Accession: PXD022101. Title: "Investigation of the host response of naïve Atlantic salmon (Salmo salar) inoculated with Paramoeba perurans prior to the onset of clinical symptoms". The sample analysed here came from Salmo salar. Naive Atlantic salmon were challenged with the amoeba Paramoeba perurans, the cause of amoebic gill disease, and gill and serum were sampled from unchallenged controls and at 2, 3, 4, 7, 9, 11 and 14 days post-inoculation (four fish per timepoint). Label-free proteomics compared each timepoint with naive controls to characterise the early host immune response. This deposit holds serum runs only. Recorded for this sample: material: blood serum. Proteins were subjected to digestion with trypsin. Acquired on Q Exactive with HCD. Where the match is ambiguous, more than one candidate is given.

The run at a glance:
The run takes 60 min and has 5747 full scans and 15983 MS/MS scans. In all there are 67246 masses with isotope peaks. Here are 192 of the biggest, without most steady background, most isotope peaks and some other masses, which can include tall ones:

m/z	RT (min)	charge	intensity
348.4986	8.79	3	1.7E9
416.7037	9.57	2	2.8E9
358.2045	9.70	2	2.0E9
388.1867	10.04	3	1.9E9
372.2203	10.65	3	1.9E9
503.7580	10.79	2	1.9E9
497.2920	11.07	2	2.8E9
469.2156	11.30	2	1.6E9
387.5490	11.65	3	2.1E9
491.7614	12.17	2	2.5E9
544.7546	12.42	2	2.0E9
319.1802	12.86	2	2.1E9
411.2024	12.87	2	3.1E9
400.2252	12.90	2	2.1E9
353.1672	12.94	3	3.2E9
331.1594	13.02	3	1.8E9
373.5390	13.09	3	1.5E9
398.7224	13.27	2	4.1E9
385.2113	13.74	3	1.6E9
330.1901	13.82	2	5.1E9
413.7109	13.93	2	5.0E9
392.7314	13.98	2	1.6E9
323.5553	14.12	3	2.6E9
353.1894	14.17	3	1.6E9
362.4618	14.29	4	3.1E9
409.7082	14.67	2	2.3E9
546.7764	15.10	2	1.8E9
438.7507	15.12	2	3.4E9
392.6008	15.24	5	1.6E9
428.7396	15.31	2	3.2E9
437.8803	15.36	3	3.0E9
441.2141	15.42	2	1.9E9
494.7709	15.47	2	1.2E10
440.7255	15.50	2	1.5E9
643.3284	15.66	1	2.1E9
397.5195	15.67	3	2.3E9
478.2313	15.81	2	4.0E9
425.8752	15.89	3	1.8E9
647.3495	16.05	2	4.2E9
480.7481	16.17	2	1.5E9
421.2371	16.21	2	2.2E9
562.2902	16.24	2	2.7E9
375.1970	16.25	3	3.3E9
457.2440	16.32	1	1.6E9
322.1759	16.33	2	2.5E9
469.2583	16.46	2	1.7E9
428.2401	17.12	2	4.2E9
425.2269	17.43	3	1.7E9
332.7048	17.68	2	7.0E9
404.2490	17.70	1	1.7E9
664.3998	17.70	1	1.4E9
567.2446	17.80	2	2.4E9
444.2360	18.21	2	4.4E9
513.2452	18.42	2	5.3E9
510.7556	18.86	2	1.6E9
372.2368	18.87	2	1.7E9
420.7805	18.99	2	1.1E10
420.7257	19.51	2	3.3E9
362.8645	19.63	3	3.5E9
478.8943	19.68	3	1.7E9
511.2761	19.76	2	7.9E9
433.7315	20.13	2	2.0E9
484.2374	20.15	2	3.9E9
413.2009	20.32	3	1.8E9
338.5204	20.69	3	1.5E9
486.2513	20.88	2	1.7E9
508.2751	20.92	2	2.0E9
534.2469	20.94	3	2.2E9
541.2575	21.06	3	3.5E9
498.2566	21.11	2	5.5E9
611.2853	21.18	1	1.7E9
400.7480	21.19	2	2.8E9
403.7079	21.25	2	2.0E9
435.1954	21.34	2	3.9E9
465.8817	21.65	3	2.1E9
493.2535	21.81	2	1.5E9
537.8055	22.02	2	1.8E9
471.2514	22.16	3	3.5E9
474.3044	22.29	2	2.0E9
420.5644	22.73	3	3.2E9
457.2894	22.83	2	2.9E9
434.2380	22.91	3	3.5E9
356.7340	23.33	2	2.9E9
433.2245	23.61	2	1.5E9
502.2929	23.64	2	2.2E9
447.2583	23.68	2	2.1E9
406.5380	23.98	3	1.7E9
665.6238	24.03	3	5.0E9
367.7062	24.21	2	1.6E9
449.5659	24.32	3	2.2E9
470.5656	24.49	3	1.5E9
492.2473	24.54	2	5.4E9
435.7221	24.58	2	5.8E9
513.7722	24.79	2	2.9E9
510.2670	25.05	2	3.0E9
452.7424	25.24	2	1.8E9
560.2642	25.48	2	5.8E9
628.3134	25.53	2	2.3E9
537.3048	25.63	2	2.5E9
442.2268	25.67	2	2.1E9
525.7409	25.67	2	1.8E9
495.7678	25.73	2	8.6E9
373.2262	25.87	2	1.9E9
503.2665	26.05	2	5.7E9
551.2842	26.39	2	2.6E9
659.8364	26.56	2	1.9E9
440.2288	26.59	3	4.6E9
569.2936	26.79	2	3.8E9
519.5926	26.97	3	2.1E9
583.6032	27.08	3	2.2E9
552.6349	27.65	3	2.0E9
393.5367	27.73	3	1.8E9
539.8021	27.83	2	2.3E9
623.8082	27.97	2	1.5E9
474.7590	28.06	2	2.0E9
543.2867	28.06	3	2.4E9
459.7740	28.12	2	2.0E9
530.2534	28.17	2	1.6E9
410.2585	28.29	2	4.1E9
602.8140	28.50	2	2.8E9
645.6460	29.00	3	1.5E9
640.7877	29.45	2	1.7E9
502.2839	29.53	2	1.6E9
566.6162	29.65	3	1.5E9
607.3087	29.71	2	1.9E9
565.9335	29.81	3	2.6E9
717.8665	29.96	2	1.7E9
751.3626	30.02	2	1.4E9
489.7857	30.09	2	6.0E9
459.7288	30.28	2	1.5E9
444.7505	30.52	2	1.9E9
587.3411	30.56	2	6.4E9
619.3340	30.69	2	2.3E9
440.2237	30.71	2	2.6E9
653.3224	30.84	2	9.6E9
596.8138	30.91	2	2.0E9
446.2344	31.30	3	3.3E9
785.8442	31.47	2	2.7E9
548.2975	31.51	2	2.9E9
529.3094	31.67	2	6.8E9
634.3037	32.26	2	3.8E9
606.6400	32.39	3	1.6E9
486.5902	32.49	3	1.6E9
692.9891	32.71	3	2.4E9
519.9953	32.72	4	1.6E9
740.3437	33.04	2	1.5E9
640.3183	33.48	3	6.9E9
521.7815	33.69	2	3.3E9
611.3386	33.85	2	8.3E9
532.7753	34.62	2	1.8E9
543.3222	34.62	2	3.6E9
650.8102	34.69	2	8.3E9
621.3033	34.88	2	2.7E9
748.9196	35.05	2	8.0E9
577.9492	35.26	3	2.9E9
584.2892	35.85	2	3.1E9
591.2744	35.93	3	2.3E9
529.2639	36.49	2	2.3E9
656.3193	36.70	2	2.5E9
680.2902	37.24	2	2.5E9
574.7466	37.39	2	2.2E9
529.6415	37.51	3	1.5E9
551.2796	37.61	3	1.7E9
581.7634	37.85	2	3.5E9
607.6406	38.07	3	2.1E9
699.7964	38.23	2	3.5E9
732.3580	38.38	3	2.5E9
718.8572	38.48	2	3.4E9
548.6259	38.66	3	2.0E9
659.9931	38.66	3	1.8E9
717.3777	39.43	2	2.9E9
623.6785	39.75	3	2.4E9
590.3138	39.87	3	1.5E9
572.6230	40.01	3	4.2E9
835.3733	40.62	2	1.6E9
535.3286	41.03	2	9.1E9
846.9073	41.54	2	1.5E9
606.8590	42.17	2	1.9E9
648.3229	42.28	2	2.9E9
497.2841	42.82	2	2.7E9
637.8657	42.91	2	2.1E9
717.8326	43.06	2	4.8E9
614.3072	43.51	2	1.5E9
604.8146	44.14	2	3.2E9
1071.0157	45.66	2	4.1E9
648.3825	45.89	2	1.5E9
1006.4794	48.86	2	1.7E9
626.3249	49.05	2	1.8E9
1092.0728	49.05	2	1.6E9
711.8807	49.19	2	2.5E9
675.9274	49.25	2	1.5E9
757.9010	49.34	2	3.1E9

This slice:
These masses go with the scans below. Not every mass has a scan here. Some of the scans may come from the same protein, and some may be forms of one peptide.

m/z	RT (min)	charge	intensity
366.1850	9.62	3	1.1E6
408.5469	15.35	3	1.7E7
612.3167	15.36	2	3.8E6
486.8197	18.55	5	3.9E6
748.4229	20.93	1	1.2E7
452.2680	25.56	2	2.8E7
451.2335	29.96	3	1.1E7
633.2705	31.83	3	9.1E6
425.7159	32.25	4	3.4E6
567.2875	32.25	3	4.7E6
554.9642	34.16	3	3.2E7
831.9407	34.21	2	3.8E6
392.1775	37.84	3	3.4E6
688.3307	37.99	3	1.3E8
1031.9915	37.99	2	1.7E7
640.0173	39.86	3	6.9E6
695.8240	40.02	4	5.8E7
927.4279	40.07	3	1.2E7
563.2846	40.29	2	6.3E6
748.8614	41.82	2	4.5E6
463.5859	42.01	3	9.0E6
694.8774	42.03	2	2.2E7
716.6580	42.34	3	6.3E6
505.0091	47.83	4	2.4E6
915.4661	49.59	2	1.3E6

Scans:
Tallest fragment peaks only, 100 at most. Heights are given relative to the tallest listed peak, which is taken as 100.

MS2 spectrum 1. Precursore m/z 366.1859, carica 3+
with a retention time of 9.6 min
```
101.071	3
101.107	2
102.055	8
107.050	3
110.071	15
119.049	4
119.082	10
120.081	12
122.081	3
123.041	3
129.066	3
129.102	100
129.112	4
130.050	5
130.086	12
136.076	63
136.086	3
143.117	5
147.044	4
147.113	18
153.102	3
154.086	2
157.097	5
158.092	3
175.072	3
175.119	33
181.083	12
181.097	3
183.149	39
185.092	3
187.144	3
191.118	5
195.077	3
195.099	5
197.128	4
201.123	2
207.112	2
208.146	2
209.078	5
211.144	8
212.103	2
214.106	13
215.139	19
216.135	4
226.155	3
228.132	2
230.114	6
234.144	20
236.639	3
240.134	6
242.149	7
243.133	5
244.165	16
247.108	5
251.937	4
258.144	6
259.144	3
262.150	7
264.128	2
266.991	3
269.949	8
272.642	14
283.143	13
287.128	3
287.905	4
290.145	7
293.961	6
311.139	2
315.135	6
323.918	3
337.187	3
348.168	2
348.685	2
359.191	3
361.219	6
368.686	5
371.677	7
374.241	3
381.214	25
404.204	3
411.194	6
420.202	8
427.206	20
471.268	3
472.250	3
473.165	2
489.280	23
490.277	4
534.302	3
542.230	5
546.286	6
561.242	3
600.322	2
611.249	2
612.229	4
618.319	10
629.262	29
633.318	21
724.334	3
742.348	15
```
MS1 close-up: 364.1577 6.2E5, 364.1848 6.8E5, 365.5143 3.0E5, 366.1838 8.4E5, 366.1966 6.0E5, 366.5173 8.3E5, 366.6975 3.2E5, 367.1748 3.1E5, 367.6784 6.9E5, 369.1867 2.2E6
Annotated peaks:
175.119	y1 +R
290.145	y2 +D
427.206	y3 +H
214.106	y3(2+)
542.230	y4 +D
629.262	y5 +S
315.135	y5(2+)
742.348	y6 +L
371.677	y6(2+)
420.202	y7(2+) +P
130.050	b1 +(+42.01)-S
258.144	b2 +K
404.204	b7(2+)
158.092	y1-NH3
611.249	y5-H2O
724.334	y6-H2O
411.194	y7-H2O(2+)
240.134	b2-H2O
337.187	b3-H2O
102.055	a1
101.107	imm(K)
110.071	imm(H)
129.112	imm(R)
Assignment: (+42.01)-SKPLSDHDR
Confidence: high

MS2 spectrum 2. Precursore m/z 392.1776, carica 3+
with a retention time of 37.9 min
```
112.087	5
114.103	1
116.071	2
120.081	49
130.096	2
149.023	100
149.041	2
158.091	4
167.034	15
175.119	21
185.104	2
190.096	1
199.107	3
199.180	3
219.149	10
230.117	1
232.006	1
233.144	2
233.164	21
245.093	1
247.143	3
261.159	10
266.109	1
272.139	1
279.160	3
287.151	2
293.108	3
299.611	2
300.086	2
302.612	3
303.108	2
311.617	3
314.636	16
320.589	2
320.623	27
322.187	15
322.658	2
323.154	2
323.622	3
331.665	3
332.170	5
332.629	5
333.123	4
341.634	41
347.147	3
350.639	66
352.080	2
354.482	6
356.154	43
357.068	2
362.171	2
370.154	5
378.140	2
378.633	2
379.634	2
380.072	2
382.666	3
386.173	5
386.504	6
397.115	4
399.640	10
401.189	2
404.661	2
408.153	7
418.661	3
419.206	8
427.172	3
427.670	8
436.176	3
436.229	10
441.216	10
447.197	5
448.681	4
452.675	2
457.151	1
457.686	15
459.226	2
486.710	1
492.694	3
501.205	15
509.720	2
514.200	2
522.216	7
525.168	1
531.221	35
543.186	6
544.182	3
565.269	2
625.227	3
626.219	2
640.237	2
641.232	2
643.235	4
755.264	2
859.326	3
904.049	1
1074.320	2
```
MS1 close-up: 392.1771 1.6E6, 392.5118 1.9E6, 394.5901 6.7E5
Annotated peaks:
175.119	y1 +R
322.187	y2 +F
436.229	y3 +N
565.269	y4 +E
331.665	y5(2+) +P
408.153	y6(2+) +D(+37.95)
457.686	y7(2+) +V
531.221	y8(2+) +F
354.482	y8(3+)
261.159	b2 +LF
158.091	y1-NH3
419.206	y3-NH3
322.658	y5-H2O(2+)
323.154	y5-NH3(2+)
399.640	y6-NH3(2+)
448.681	y7-H2O(2+)
522.216	y8-H2O(2+)
233.164	a2
386.173	p-H2O(3+)
386.504	p-NH3(3+)
112.087	imm(R-NH3)
120.081	imm(F)
Assignment: LFVDPENFR with a calcium ion in place of two protons (+37.947 Da); the site is not settled
Confidence: fairly high

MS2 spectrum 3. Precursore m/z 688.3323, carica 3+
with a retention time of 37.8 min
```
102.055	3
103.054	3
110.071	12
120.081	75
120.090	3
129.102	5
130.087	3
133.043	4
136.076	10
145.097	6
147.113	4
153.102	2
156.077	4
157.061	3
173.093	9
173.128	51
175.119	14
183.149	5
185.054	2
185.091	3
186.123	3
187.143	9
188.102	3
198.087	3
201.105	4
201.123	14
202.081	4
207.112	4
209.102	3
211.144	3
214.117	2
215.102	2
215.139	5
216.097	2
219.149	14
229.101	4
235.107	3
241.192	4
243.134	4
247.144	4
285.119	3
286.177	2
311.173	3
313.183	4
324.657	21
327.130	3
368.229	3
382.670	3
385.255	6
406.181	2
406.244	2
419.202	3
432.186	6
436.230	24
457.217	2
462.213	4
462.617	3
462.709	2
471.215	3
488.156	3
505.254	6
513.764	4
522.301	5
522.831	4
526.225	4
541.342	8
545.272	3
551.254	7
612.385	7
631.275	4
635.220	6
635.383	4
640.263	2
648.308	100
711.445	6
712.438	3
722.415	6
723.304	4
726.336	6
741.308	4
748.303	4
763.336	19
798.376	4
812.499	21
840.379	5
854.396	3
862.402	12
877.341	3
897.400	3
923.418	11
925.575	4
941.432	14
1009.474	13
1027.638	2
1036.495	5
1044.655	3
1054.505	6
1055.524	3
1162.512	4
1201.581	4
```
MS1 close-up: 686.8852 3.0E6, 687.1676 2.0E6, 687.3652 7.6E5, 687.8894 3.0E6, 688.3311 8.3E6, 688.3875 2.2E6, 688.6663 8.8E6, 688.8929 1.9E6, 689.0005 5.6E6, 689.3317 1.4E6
Annotated peaks:
175.119	y1 +R
436.230	y3 +NF
551.254	y4 +D
648.308	y5 +P
324.657	y5(2+)
763.336	y6 +D
862.402	y7 +V
1009.474	y8 +F
201.123	b2 +SL
726.336	b7
840.379	b8 +N
941.432	b9 +T
471.215	b9(2+)
1054.505	b10 +L
1201.581	b11 +F
419.202	y3-NH3
631.275	y5-NH3
923.418	b9-H2O
462.213	b9-H2O(2+)
462.709	b9-NH3(2+)
1036.495	b10-H2O
173.128	a2
187.143	int TL-CO
188.102	int NT-CO
198.087	int NT-H2O
209.102	int HA
215.102	int VD
215.139	int TL
216.097	int NT
219.149	int FV-CO
247.144	int FV
327.130	int PDN
102.055	imm(E)
110.071	imm(H)
120.081	imm(F)
Assignment: SLSETHANTLFVDPDNFR
Confidence: high

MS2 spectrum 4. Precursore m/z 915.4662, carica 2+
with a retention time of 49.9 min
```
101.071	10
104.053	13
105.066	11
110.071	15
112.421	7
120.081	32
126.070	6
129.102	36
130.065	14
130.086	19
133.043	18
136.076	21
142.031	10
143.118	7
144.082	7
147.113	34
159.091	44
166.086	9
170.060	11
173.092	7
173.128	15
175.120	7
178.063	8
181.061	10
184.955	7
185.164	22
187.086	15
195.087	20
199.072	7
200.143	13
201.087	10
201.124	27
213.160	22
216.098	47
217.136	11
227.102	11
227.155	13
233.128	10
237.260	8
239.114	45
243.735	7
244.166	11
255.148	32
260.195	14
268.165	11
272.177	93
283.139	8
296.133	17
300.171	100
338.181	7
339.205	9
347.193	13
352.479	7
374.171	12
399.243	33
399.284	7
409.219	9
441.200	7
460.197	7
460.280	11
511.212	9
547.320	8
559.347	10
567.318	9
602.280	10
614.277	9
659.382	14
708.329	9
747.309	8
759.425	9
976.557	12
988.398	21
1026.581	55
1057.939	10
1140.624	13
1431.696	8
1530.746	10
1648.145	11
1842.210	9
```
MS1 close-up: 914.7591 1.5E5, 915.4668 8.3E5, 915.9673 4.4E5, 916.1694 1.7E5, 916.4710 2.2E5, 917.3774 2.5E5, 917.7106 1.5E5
Annotated peaks:
147.113	y1 +K
347.193	y3 +AE
460.280	y4 +I
559.347	y5 +V
759.425	y7 +AE
1026.581	y10 +PGL
1140.624	y11 +N
1431.696	y13 +MC(+57.02)
1530.746	y14 +V
300.171	b2 +WL
399.243	b3 +V
129.102	y1-H2O
130.086	y1-NH3
272.177	a2
268.165	int PGL
339.205	int PGLA
567.318	int PGLAEV
104.053	imm(M)
133.043	imm(C(cam))
159.091	imm(W)
Assignment: WLVMC(+57.02)NPGLAEVIAEK
Confidence: high

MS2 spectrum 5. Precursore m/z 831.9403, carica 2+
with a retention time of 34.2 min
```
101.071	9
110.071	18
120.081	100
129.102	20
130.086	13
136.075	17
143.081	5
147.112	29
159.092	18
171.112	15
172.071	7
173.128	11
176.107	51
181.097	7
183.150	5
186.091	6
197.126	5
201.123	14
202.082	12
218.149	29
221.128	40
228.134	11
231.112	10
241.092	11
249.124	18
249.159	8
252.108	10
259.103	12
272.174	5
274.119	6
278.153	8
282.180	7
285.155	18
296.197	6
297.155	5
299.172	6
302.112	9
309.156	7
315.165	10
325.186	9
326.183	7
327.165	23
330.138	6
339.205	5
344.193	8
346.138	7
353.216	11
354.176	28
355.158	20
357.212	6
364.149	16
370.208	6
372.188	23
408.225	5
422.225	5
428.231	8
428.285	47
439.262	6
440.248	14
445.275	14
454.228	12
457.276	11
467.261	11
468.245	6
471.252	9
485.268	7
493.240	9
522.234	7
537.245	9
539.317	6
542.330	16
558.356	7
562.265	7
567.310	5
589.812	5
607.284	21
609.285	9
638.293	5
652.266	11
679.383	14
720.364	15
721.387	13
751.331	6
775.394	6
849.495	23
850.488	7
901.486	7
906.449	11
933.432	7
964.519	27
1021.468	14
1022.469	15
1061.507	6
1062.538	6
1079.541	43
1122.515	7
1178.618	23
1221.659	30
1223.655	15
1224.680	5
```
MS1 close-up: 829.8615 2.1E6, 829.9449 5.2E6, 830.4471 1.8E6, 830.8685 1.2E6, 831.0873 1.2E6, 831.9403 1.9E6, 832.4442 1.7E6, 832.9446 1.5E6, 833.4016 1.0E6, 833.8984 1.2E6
Annotated peaks:
147.112	y1 +K
218.149	y2 +A
428.285	y4 +PL
542.330	y5 +N
679.383	y6 +H
849.495	y8 +GI
964.519	y9 +N(+0.98)
1079.541	y10 +D
1178.618	y11 +V
589.812	y11(2+)
775.394	y15(2+)
171.112	b2 +IG
285.155	b3 +N
372.188	b4 +S
485.268	b5 +L
129.102	y1-H2O
130.086	y1-NH3
201.123	y2-NH3
1062.538	y10-NH3
354.176	b4-H2O
355.158	b4-NH3
467.261	b5-H2O
468.245	b5-NH3
567.310	b6-NH3
344.193	a4
457.276	a5
241.092	int GNS-H2O
259.103	int GNS
282.180	int PLA
297.155	int NSL-H2O
315.165	int NSL
325.186	int NPL
110.071	imm(H)
Assignment: IGNSLVDN(+0.98)GIHNPLAK
Confidence: high

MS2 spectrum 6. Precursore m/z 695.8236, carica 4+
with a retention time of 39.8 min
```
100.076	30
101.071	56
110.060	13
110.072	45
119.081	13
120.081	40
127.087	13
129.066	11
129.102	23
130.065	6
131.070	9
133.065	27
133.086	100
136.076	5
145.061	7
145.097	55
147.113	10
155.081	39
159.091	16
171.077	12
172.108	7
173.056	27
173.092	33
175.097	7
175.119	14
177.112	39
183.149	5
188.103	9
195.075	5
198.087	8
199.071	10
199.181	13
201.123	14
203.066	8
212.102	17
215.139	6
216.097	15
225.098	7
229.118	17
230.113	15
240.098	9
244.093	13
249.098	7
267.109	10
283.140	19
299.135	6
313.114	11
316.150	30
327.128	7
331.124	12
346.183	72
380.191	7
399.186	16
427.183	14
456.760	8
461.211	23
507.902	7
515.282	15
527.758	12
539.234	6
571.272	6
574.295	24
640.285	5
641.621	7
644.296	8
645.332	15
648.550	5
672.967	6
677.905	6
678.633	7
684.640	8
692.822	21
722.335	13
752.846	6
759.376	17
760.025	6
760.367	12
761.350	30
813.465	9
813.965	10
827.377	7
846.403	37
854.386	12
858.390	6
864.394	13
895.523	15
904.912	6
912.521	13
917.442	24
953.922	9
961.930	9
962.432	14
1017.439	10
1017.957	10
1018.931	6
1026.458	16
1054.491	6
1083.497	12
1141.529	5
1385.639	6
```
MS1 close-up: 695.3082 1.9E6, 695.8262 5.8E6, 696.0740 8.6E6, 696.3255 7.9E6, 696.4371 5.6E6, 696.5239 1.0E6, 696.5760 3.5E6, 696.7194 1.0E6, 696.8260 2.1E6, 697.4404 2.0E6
Annotated peaks:
175.119	y1 +R
346.183	y3 +GN
461.211	y4 +D
574.295	y5 +I
645.332	y6 +A
759.376	y7 +N
380.191	y7(2+)
846.403	y8 +S
917.442	y9 +A
1054.491	y10 +H
527.758	y10(2+)
1141.529	y11 +S
571.272	y11(2+)
692.822	y13(2+) +GW
761.350	y14(2+) +H
507.902	y14(3+)
854.386	y15(2+) +W
904.912	y16(2+) +T
961.930	y17(2+) +N
641.621	y17(3+)
1026.458	y18(2+) +E
684.640	y18(3+)
722.335	y19(3+) +I
760.025	y20(3+) +L
827.377	y22(3+) +SD
173.092	b2 +AT
752.846	y14-NH3(2+)
1017.439	y18-H2O(2+)
155.081	b2-H2O
283.140	b3-H2O
145.097	a2
145.061	int DG-CO
173.056	int DG
188.103	int QS-CO
198.087	int QS-H2O
201.123	int DL-CO
203.066	int SD
212.102	int TQ-H2O
216.097	int QS
225.098	int SH
229.118	int DL
230.113	int TQ
244.093	int EN
313.114	int QSD-H2O
316.150	int SDL
331.124	int QSD
539.234	int NTWH
101.071	imm(Q)
110.072	imm(H)
159.091	imm(W)
962.432	y17(2+) M+1
Assignment: ATQSDLIENTWHGWSHASNAIDGNR
Confidence: high

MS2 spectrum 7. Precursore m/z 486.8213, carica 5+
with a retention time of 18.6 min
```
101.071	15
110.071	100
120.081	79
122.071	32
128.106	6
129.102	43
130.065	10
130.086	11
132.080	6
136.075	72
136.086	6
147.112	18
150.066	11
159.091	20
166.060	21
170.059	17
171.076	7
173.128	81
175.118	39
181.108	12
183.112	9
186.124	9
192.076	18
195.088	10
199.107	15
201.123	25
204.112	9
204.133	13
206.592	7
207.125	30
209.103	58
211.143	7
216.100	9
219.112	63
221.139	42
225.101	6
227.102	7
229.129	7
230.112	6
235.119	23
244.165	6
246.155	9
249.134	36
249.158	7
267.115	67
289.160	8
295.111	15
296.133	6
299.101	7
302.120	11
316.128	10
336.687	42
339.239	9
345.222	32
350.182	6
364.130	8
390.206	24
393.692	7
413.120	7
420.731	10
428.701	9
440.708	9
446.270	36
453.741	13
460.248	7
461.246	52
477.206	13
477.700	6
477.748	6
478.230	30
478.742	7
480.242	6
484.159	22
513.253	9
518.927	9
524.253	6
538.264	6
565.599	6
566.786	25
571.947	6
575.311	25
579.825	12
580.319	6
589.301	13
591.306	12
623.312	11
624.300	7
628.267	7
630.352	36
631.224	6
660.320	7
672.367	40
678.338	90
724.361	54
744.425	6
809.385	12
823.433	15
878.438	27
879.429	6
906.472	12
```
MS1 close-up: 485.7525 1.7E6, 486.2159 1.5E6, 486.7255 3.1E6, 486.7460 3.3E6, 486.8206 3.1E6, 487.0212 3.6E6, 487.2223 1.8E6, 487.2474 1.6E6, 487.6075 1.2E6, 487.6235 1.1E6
Annotated peaks:
175.118	y1 +R
246.155	y2 +A
446.270	y4 +SI
575.311	y5 +E
672.367	y6 +P
336.687	y6(2+)
906.472	y8 +PH
453.741	y8(2+)
518.927	y13(3+)
209.103	b2 +AH
484.159	b4 +C(+57.02)D
631.224	b5 +F
229.129	y2-NH3
181.108	a2
296.133	int TGH
413.120	int HC(+57.02)D
110.071	imm(H)
120.081	imm(F)
Assignment: AHC(+57.02)DFSTGHTC(+57.02)IHPHPESIAR
Confidence: high

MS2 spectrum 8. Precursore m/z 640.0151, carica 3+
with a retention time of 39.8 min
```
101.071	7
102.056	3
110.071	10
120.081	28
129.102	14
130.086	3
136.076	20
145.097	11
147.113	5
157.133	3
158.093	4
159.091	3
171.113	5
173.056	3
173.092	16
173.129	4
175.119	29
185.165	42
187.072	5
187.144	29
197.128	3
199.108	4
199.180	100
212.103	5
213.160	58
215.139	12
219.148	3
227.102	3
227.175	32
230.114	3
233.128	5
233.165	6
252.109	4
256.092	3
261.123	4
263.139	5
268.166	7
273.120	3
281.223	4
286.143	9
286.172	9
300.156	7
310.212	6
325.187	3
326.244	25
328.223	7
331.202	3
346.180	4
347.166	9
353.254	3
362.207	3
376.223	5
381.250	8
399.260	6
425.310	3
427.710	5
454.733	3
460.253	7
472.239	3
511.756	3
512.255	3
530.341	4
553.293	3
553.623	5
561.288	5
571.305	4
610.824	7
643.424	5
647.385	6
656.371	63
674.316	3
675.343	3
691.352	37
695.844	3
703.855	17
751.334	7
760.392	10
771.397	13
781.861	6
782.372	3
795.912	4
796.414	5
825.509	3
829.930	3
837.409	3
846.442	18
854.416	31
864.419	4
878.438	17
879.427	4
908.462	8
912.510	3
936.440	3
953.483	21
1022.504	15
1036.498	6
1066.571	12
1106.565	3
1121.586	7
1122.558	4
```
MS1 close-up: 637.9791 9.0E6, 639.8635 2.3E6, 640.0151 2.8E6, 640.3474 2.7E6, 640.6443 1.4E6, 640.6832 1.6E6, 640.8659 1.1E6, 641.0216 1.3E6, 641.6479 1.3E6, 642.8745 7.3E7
Annotated peaks:
175.119	y1 +R
347.166	y3 +GD
460.253	y4 +I
656.371	y6 +PV
771.397	y7 +D
908.462	y8 +H
454.733	y8(2+)
1022.504	y9 +N
511.756	y9(2+)
1121.586	y10 +V
561.288	y10(2+)
610.824	y11(2+) +V
675.343	y12(2+) +E
703.855	y13(2+) +G
760.392	y14(2+) +I
795.912	y15(2+) +A
846.442	y16(2+) +T
227.175	b2 +LI
328.223	b3 +T
399.260	b4 +A
158.093	y1-NH3
273.120	y2-NH3
310.212	b3-H2O
381.250	b4-H2O
199.180	a2
300.156	int IGE
102.056	imm(E)
110.071	imm(H)
512.255	y9(2+) M+1
796.414	y15(2+) M+1
Assignment: LITAIGEVVNHDPVIGDR
Confidence: high

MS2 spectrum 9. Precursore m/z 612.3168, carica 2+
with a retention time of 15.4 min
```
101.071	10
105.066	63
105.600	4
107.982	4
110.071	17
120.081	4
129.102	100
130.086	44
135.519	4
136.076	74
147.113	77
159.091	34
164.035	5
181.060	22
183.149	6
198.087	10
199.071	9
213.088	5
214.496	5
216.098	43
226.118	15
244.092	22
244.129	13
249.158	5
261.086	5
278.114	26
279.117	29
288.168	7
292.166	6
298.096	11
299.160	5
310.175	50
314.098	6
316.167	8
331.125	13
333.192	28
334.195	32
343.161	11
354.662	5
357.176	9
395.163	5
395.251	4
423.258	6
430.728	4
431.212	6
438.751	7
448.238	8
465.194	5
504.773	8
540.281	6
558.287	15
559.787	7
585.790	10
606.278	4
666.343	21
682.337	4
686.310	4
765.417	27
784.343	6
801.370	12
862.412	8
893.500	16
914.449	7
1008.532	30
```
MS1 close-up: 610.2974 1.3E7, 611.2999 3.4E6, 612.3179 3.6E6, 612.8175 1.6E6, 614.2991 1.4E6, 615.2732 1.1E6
Annotated peaks:
147.113	y1 +K
310.175	y2 +Y
423.258	y3 +L
666.343	y5 +NE
765.417	y6 +V
893.500	y7 +K
1008.532	y8 +D
504.773	y8(2+)
216.098	b2 +SQ
331.125	b3 +D
558.287	b5 +KV
801.370	b7 +NE
914.449	b8 +L
129.102	y1-H2O
130.086	y1-NH3
292.166	y2-H2O
438.751	y7-NH3(2+)
559.787	y9-H2O(2+)
198.087	b2-H2O
199.071	b2-NH3
314.098	b3-NH3
540.281	b5-H2O
784.343	b7-NH3
244.092	int QD
244.129	int DK
343.161	int VNE
357.176	int NEL
101.071	imm(Q)
136.076	imm(Y)
Assignment: SQDKVNELYK
Confidence: high

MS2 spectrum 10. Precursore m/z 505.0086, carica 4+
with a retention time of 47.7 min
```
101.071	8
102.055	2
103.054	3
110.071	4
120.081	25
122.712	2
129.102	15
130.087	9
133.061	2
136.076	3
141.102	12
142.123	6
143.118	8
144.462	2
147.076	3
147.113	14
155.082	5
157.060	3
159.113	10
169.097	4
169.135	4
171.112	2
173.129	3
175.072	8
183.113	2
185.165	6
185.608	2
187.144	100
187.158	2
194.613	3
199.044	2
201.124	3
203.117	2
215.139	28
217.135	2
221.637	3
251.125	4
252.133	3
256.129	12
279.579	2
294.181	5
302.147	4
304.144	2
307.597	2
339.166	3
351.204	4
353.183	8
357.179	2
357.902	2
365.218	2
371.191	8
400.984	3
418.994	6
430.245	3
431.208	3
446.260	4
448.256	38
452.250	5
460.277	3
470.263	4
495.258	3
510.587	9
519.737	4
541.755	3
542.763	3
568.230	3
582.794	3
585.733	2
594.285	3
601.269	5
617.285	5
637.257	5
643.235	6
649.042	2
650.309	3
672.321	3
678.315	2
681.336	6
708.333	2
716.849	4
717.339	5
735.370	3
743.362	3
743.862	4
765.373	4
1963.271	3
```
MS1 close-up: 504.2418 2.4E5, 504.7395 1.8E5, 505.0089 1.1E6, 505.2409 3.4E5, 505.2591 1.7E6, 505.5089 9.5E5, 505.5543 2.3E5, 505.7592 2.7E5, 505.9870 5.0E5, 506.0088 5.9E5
Annotated peaks:
147.113	y1 +K
294.181	y2 +F
351.204	y3 +G
448.256	y4 +P
681.336	y13(2+)
716.849	y14(2+) +A
765.373	y15(2+) +P
215.139	b2 +TI
129.102	y1-H2O
130.087	y1-NH3
430.245	y4-H2O
568.230	y5-NH3
708.333	y14-NH3(2+)
371.191	b4-H2O
470.263	b5-H2O
187.144	a2
141.102	int PA-CO
147.076	int SS-CO
155.082	int PG
157.060	int SS-H2O
169.097	int PA
173.129	int IS-CO
175.072	int SS
183.113	int IS-H2O
201.124	int IS
302.147	int PGF
120.081	imm(F)
Assignment: TISSVPAGSSLTLAFDPGFK plus a sodium ion in place of a proton (+21.982 Da), site not determined
Confidence: low

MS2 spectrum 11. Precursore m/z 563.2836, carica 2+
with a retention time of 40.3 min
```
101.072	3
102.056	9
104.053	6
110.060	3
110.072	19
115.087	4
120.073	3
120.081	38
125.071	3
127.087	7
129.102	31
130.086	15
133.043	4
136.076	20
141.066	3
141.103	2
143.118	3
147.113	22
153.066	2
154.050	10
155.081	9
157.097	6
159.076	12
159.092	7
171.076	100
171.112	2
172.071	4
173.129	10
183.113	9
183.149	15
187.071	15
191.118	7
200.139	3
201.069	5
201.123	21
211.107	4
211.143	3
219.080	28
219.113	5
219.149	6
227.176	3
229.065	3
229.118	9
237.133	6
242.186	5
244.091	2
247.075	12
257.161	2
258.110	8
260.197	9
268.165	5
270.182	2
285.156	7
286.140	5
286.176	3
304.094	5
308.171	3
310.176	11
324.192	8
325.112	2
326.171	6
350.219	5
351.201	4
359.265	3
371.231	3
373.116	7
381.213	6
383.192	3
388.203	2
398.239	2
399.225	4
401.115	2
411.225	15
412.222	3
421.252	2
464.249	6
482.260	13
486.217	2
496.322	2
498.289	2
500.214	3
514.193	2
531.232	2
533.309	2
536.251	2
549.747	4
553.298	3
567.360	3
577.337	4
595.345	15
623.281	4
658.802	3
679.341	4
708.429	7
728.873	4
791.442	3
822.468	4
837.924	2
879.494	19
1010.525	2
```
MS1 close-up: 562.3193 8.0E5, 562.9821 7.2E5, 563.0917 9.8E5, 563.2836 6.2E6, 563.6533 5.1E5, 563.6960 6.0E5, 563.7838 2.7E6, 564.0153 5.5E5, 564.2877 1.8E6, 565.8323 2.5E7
Annotated peaks:
147.113	y1 +K
310.176	y2 +Y
411.225	y3 +T
482.260	y4 +A
595.345	y5 +L
708.429	y6 +I
822.468	y7 +N
879.494	y8 +G
1010.525	y9 +M
247.075	b2 +N(+0.98)M
304.094	b3 +G
129.102	y1-H2O
130.086	y1-NH3
464.249	y4-H2O
577.337	y5-H2O
229.065	b2-H2O
401.115	b4-NH3
514.193	b5-NH3
219.080	a2
268.165	int LAT-H2O
285.156	int GNI
286.176	int LAT
398.239	int GNIL
104.053	imm(M)
136.076	imm(Y)
Assignment: N(+0.98)MGNILATYK
Confidence: high

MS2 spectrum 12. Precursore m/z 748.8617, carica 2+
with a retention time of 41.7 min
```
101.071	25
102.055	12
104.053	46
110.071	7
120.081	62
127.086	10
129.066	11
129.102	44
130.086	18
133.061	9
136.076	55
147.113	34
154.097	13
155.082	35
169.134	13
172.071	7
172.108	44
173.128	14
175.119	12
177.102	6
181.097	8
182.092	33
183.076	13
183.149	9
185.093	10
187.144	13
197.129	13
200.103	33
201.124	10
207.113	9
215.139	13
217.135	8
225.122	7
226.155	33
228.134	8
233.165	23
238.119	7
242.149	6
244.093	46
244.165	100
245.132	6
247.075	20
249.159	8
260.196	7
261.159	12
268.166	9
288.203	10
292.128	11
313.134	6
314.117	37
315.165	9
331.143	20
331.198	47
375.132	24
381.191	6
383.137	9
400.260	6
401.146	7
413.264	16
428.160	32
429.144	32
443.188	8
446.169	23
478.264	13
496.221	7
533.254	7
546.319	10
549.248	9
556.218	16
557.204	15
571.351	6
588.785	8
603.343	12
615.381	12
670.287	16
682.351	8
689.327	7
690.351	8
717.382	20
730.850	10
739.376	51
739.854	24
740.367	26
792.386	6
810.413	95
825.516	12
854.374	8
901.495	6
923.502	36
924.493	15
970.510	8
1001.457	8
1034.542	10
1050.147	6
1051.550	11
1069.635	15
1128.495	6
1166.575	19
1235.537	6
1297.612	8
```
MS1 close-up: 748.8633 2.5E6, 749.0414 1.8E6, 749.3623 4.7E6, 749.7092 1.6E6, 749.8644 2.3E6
Annotated peaks:
147.113	y1 +K
244.165	y2 +P
331.198	y3 +S
478.264	y4 +F
682.351	y6 +GF
739.376	y7 +G
810.413	y8 +A
923.502	y9 +I
1051.550	y10 +Q
1166.575	y11 +D
1297.612	y12 +M
200.103	b2 +QA
331.143	b3 +M
446.169	b4 +D
129.102	y1-H2O
130.086	y1-NH3
226.155	y2-H2O
1034.542	y10-NH3
182.092	b2-H2O
183.076	b2-NH3
313.134	b3-H2O
314.117	b3-NH3
428.160	b4-H2O
429.144	b4-NH3
556.218	b5-H2O
557.204	b5-NH3
670.287	b6-NH3
854.374	b9-H2O
1001.457	b10-H2O
1235.537	b12-H2O
101.071	a1
172.108	a2
739.854	p-H2O(2+)
129.066	int AG
185.093	int SP
242.149	int QI
244.093	int DQ
247.075	int MD
375.132	int MDQ
104.053	imm(M)
120.081	imm(F)
Assignment: QAMDQIAGGFFSPK
Confidence: high

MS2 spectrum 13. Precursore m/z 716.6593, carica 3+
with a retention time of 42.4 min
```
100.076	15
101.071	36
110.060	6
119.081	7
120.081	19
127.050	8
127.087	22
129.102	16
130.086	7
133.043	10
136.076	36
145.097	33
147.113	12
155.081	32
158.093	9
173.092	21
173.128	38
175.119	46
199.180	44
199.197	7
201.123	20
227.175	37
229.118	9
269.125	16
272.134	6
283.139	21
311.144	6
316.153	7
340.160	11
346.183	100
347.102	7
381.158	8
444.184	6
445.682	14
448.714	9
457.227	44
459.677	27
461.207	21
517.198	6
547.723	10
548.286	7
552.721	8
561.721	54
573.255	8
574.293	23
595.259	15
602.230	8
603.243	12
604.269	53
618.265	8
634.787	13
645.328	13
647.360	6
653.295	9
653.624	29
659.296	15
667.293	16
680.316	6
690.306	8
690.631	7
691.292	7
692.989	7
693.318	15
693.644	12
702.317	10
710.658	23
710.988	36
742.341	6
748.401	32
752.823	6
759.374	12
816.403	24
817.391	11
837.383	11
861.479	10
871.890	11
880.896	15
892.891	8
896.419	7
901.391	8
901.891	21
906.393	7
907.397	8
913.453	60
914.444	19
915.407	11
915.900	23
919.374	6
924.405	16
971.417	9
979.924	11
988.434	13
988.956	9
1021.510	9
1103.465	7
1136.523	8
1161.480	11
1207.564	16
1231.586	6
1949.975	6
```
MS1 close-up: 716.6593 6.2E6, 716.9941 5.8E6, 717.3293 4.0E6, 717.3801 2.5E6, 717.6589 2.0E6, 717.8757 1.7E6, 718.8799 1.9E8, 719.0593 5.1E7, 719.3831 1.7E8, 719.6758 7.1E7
Annotated peaks:
175.119	y1 +R
346.183	y3 +GN
461.207	y4 +D
574.293	y5 +I
645.328	y6 +A
759.374	y7 +N
816.403	y8 +G
913.453	y9 +P
457.227	y9(2+)
837.383	y15(2+)
880.896	y16(2+) +S
924.405	y17(2+) +S
988.434	y18(2+) +Q
659.296	y18(3+)
173.092	b2 +AT
158.093	y1-NH3
272.134	y2-NH3
444.184	y4-NH3
742.341	y7-NH3
896.419	y9-NH3
448.714	y9-NH3(2+)
690.306	y13-H2O(2+)
871.890	y16-H2O(2+)
915.407	y17-H2O(2+)
915.900	y17-NH3(2+)
979.924	y18-NH3(2+)
155.081	b2-H2O
283.139	b3-H2O
145.097	a2
710.658	p-H2O(3+)
710.988	p-NH3(3+)
173.128	int SL-CO
201.123	int SL
229.118	int ID
269.125	int PGN
340.160	int PGNA
101.071	imm(Q)
120.081	imm(F)
136.076	imm(Y)
Assignment: ATQSSLYEFGIPGNAIDGNR with a calcium ion in place of two protons (+37.947 Da) (unlocalised)
Confidence: fairly high

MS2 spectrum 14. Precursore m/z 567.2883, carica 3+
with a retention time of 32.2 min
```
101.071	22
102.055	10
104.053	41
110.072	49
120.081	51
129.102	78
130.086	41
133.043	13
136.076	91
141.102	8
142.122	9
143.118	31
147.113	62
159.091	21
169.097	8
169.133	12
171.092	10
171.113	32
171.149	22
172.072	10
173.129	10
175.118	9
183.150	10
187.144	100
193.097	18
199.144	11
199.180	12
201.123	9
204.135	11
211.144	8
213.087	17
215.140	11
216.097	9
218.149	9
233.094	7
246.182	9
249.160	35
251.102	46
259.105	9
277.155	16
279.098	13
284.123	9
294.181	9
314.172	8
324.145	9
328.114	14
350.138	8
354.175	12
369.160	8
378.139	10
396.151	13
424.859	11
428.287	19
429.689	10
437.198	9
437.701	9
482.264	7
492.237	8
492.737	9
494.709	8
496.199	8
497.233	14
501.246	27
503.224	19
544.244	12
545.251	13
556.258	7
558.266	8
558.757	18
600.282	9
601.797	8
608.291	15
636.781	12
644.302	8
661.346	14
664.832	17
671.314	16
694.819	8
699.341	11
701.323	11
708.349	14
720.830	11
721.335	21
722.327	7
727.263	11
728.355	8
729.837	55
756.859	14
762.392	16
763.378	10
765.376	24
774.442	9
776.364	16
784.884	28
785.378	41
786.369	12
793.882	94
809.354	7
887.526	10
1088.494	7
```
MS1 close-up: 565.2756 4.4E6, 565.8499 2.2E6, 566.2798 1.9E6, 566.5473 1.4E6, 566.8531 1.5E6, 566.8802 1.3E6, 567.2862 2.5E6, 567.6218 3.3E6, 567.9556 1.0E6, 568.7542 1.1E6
Against scan 5, this peptide measures about 36.98 Da heavier. Recurring here: scan 5's b2, y1, y2 and y4. Shifted by that mass, divided by the ion's charge: scan 5's y11(2+) to 608.291, y15(2+) to 793.882.
Annotated peaks:
147.113	y1 +K
218.149	y2 +A
428.287	y4 +PL
482.264	y9(2+)
558.757	y10(2+) +D(+37.96)
608.291	y11(2+) +V
664.832	y12(2+) +L
708.349	y13(2+) +S
765.376	y14(2+) +N
793.882	y15(2+) +G
171.113	b2 +IG
636.781	b12(2+)
129.102	y1-H2O
130.086	y1-NH3
201.123	y2-NH3
699.341	y13-H2O(2+)
756.859	y14-NH3(2+)
784.884	y15-H2O(2+)
785.378	y15-NH3(2+)
354.175	b4-H2O
143.118	a2
110.072	imm(H)
Assignment: IGNSLVDNGIHNPLAK with a potassium ion in place of a proton (+37.956 Da); the site is not settled
Confidence: fairly high

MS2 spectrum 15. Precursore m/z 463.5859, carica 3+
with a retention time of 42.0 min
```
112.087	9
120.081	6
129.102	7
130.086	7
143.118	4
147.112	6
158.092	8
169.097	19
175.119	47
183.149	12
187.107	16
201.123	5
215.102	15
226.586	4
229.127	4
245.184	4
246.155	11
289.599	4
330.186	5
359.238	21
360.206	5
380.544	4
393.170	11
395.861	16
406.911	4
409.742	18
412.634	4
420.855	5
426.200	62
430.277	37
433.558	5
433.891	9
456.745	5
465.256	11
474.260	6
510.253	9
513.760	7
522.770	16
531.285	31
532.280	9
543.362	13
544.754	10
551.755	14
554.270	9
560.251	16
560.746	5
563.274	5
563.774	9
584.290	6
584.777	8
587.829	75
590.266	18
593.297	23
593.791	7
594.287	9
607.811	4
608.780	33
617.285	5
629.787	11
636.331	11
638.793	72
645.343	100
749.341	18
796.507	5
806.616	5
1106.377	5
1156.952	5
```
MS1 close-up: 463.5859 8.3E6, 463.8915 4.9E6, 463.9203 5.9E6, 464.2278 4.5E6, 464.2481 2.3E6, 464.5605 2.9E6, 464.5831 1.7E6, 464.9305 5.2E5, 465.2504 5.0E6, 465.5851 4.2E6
Annotated peaks:
175.119	y1 +R
246.155	y2 +A
359.238	y3 +L
430.277	y4 +A
543.362	y5 +L
796.507	y8 +VGP
474.260	y9(2+) +E(+21.98)
531.285	y10(2+) +N
587.829	y11(2+) +I
645.343	y12(2+) +D
215.102	b2 +VD
749.341	b7
158.092	y1-NH3
229.127	y2-NH3
465.256	y9-H2O(2+)
522.770	y10-NH3(2+)
636.331	y12-H2O(2+)
187.107	a2
112.087	imm(R-NH3)
Assignment: VDINEVGPLALAR + a sodium ion in place of a proton (+21.982 Da) (site open)
Confidence: fairly high

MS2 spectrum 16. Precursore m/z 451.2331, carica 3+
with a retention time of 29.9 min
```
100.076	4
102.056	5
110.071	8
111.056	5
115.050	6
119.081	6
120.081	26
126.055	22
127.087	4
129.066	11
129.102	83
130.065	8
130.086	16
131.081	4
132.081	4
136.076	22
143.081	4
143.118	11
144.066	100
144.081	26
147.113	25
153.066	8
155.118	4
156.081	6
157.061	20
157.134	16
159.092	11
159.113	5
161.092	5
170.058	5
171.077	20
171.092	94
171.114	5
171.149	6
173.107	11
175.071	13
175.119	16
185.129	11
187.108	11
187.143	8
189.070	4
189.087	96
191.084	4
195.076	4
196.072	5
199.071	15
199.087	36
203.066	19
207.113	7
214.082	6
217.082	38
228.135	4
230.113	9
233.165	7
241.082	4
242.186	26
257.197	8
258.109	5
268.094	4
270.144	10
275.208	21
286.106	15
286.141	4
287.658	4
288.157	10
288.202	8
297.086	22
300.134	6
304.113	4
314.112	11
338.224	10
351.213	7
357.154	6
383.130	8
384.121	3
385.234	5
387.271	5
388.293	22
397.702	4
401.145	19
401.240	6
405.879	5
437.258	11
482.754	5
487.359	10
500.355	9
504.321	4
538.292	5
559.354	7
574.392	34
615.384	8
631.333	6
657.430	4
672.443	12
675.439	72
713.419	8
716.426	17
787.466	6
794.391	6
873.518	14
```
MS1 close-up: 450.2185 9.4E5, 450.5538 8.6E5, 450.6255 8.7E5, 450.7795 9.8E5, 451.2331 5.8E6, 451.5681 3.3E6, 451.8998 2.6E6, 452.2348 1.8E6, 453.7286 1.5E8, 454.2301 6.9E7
Annotated peaks: no ion series assigned
Assignment: no confident match

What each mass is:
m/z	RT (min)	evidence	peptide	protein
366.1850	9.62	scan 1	(+42.01)-SKPLSDHDR	pygma
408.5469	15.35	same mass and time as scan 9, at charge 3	SQDKVNELYK	pygma
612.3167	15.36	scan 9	SQDKVNELYK	pygma
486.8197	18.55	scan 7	AHC(+57.02)DFSTGHTC(+57.02)IHPHPESIAR	Collagen alpha-2(I) chain isoform X1 (A0A1S3Q205)
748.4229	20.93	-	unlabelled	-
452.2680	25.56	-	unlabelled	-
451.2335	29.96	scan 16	unlabelled	-
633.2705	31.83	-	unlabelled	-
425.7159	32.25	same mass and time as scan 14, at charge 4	IGNSLVDNGIHNPLAK with a potassium ion in place of a proton (+37.956 Da) (unlocalised)	Uncharacterized protein isoform X1 (A0A1S3NSH8)
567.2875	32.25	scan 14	IGNSLVDNGIHNPLAK and a potassium ion in place of a proton (+37.956 Da), position not fixed by the fragments	Uncharacterized protein isoform X1 (A0A1S3NSH8)
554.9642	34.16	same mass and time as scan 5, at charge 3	IGNSLVDN(+0.98)GIHNPLAK	Uncharacterized protein isoform X1 (A0A1S3NSH8)
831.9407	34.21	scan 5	IGNSLVDN(+0.98)GIHNPLAK	Uncharacterized protein isoform X1 (A0A1S3NSH8)
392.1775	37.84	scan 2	LFVDPENFR and a calcium ion in place of two protons (+37.947 Da), position not fixed by the fragments	a variant or close relative of HBB1
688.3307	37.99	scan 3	SLSETHANTLFVDPDNFR	HBB1 (or a close relative)
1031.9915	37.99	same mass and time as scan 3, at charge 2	SLSETHANTLFVDPDNFR	HBB1 (or a close relative)
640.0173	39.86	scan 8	LITAIGEVVNHDPVIGDR	pygma
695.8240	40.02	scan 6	ATQSDLIENTWHGWSHASNAIDGNR	Uncharacterized protein isoform X1 (A0A1S3NSH8)
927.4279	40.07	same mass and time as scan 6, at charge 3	ATQSDLIENTWHGWSHASNAIDGNR	Uncharacterized protein isoform X1 (A0A1S3NSH8)
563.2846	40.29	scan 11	N(+0.98)MGNILATYK	HBB1 (or a close relative)
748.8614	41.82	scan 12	QAMDQIAGGFFSPK	a variant or close relative of pygma
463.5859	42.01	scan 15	VDINEVGPLALAR, carrying a sodium ion in place of a proton (+21.982 Da) at an undetermined site	HBB1 (or a close relative)
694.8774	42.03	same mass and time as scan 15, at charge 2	VDINEVGPLALAR + a sodium ion in place of a proton (+21.982 Da) (site open)	HBB1 (or a close relative)
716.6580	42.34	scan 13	ATQSSLYEFGIPGNAIDGNR plus a calcium ion in place of two protons (+37.947 Da), site not determined	Uncharacterized protein isoform X1 (A0A1S3NSH8)
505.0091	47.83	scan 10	TISSVPAGSSLTLAFDPGFK plus a sodium ion in place of a proton (+21.982 Da), site not determined (only a guess)	Uncharacterized protein isoform X1 (A0A1S3NSH8), if the peptide is right
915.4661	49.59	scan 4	WLVMC(+57.02)NPGLAEVIAEK	a variant or close relative of pygma

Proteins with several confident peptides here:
- Scans 1, 4, 8, 9 and 12: 5 peptides of Alpha-1,4 glucan phosphorylase (pygma, B5DG55) or of its close relatives.
- Scans 2, 3, 11 and 15: 4 peptides of Hemoglobin subunit beta-1 (HBB1, C0H824) or of its close relatives.
- Scans 5, 6, 13 and 14: 3 peptides of Uncharacterized protein isoform X1 (LOC106581121, A0A1S3NSH8). These scans cover residues 38-62, 115-130 and 189-208 of its 330 residues. Scan 10 may belong here too.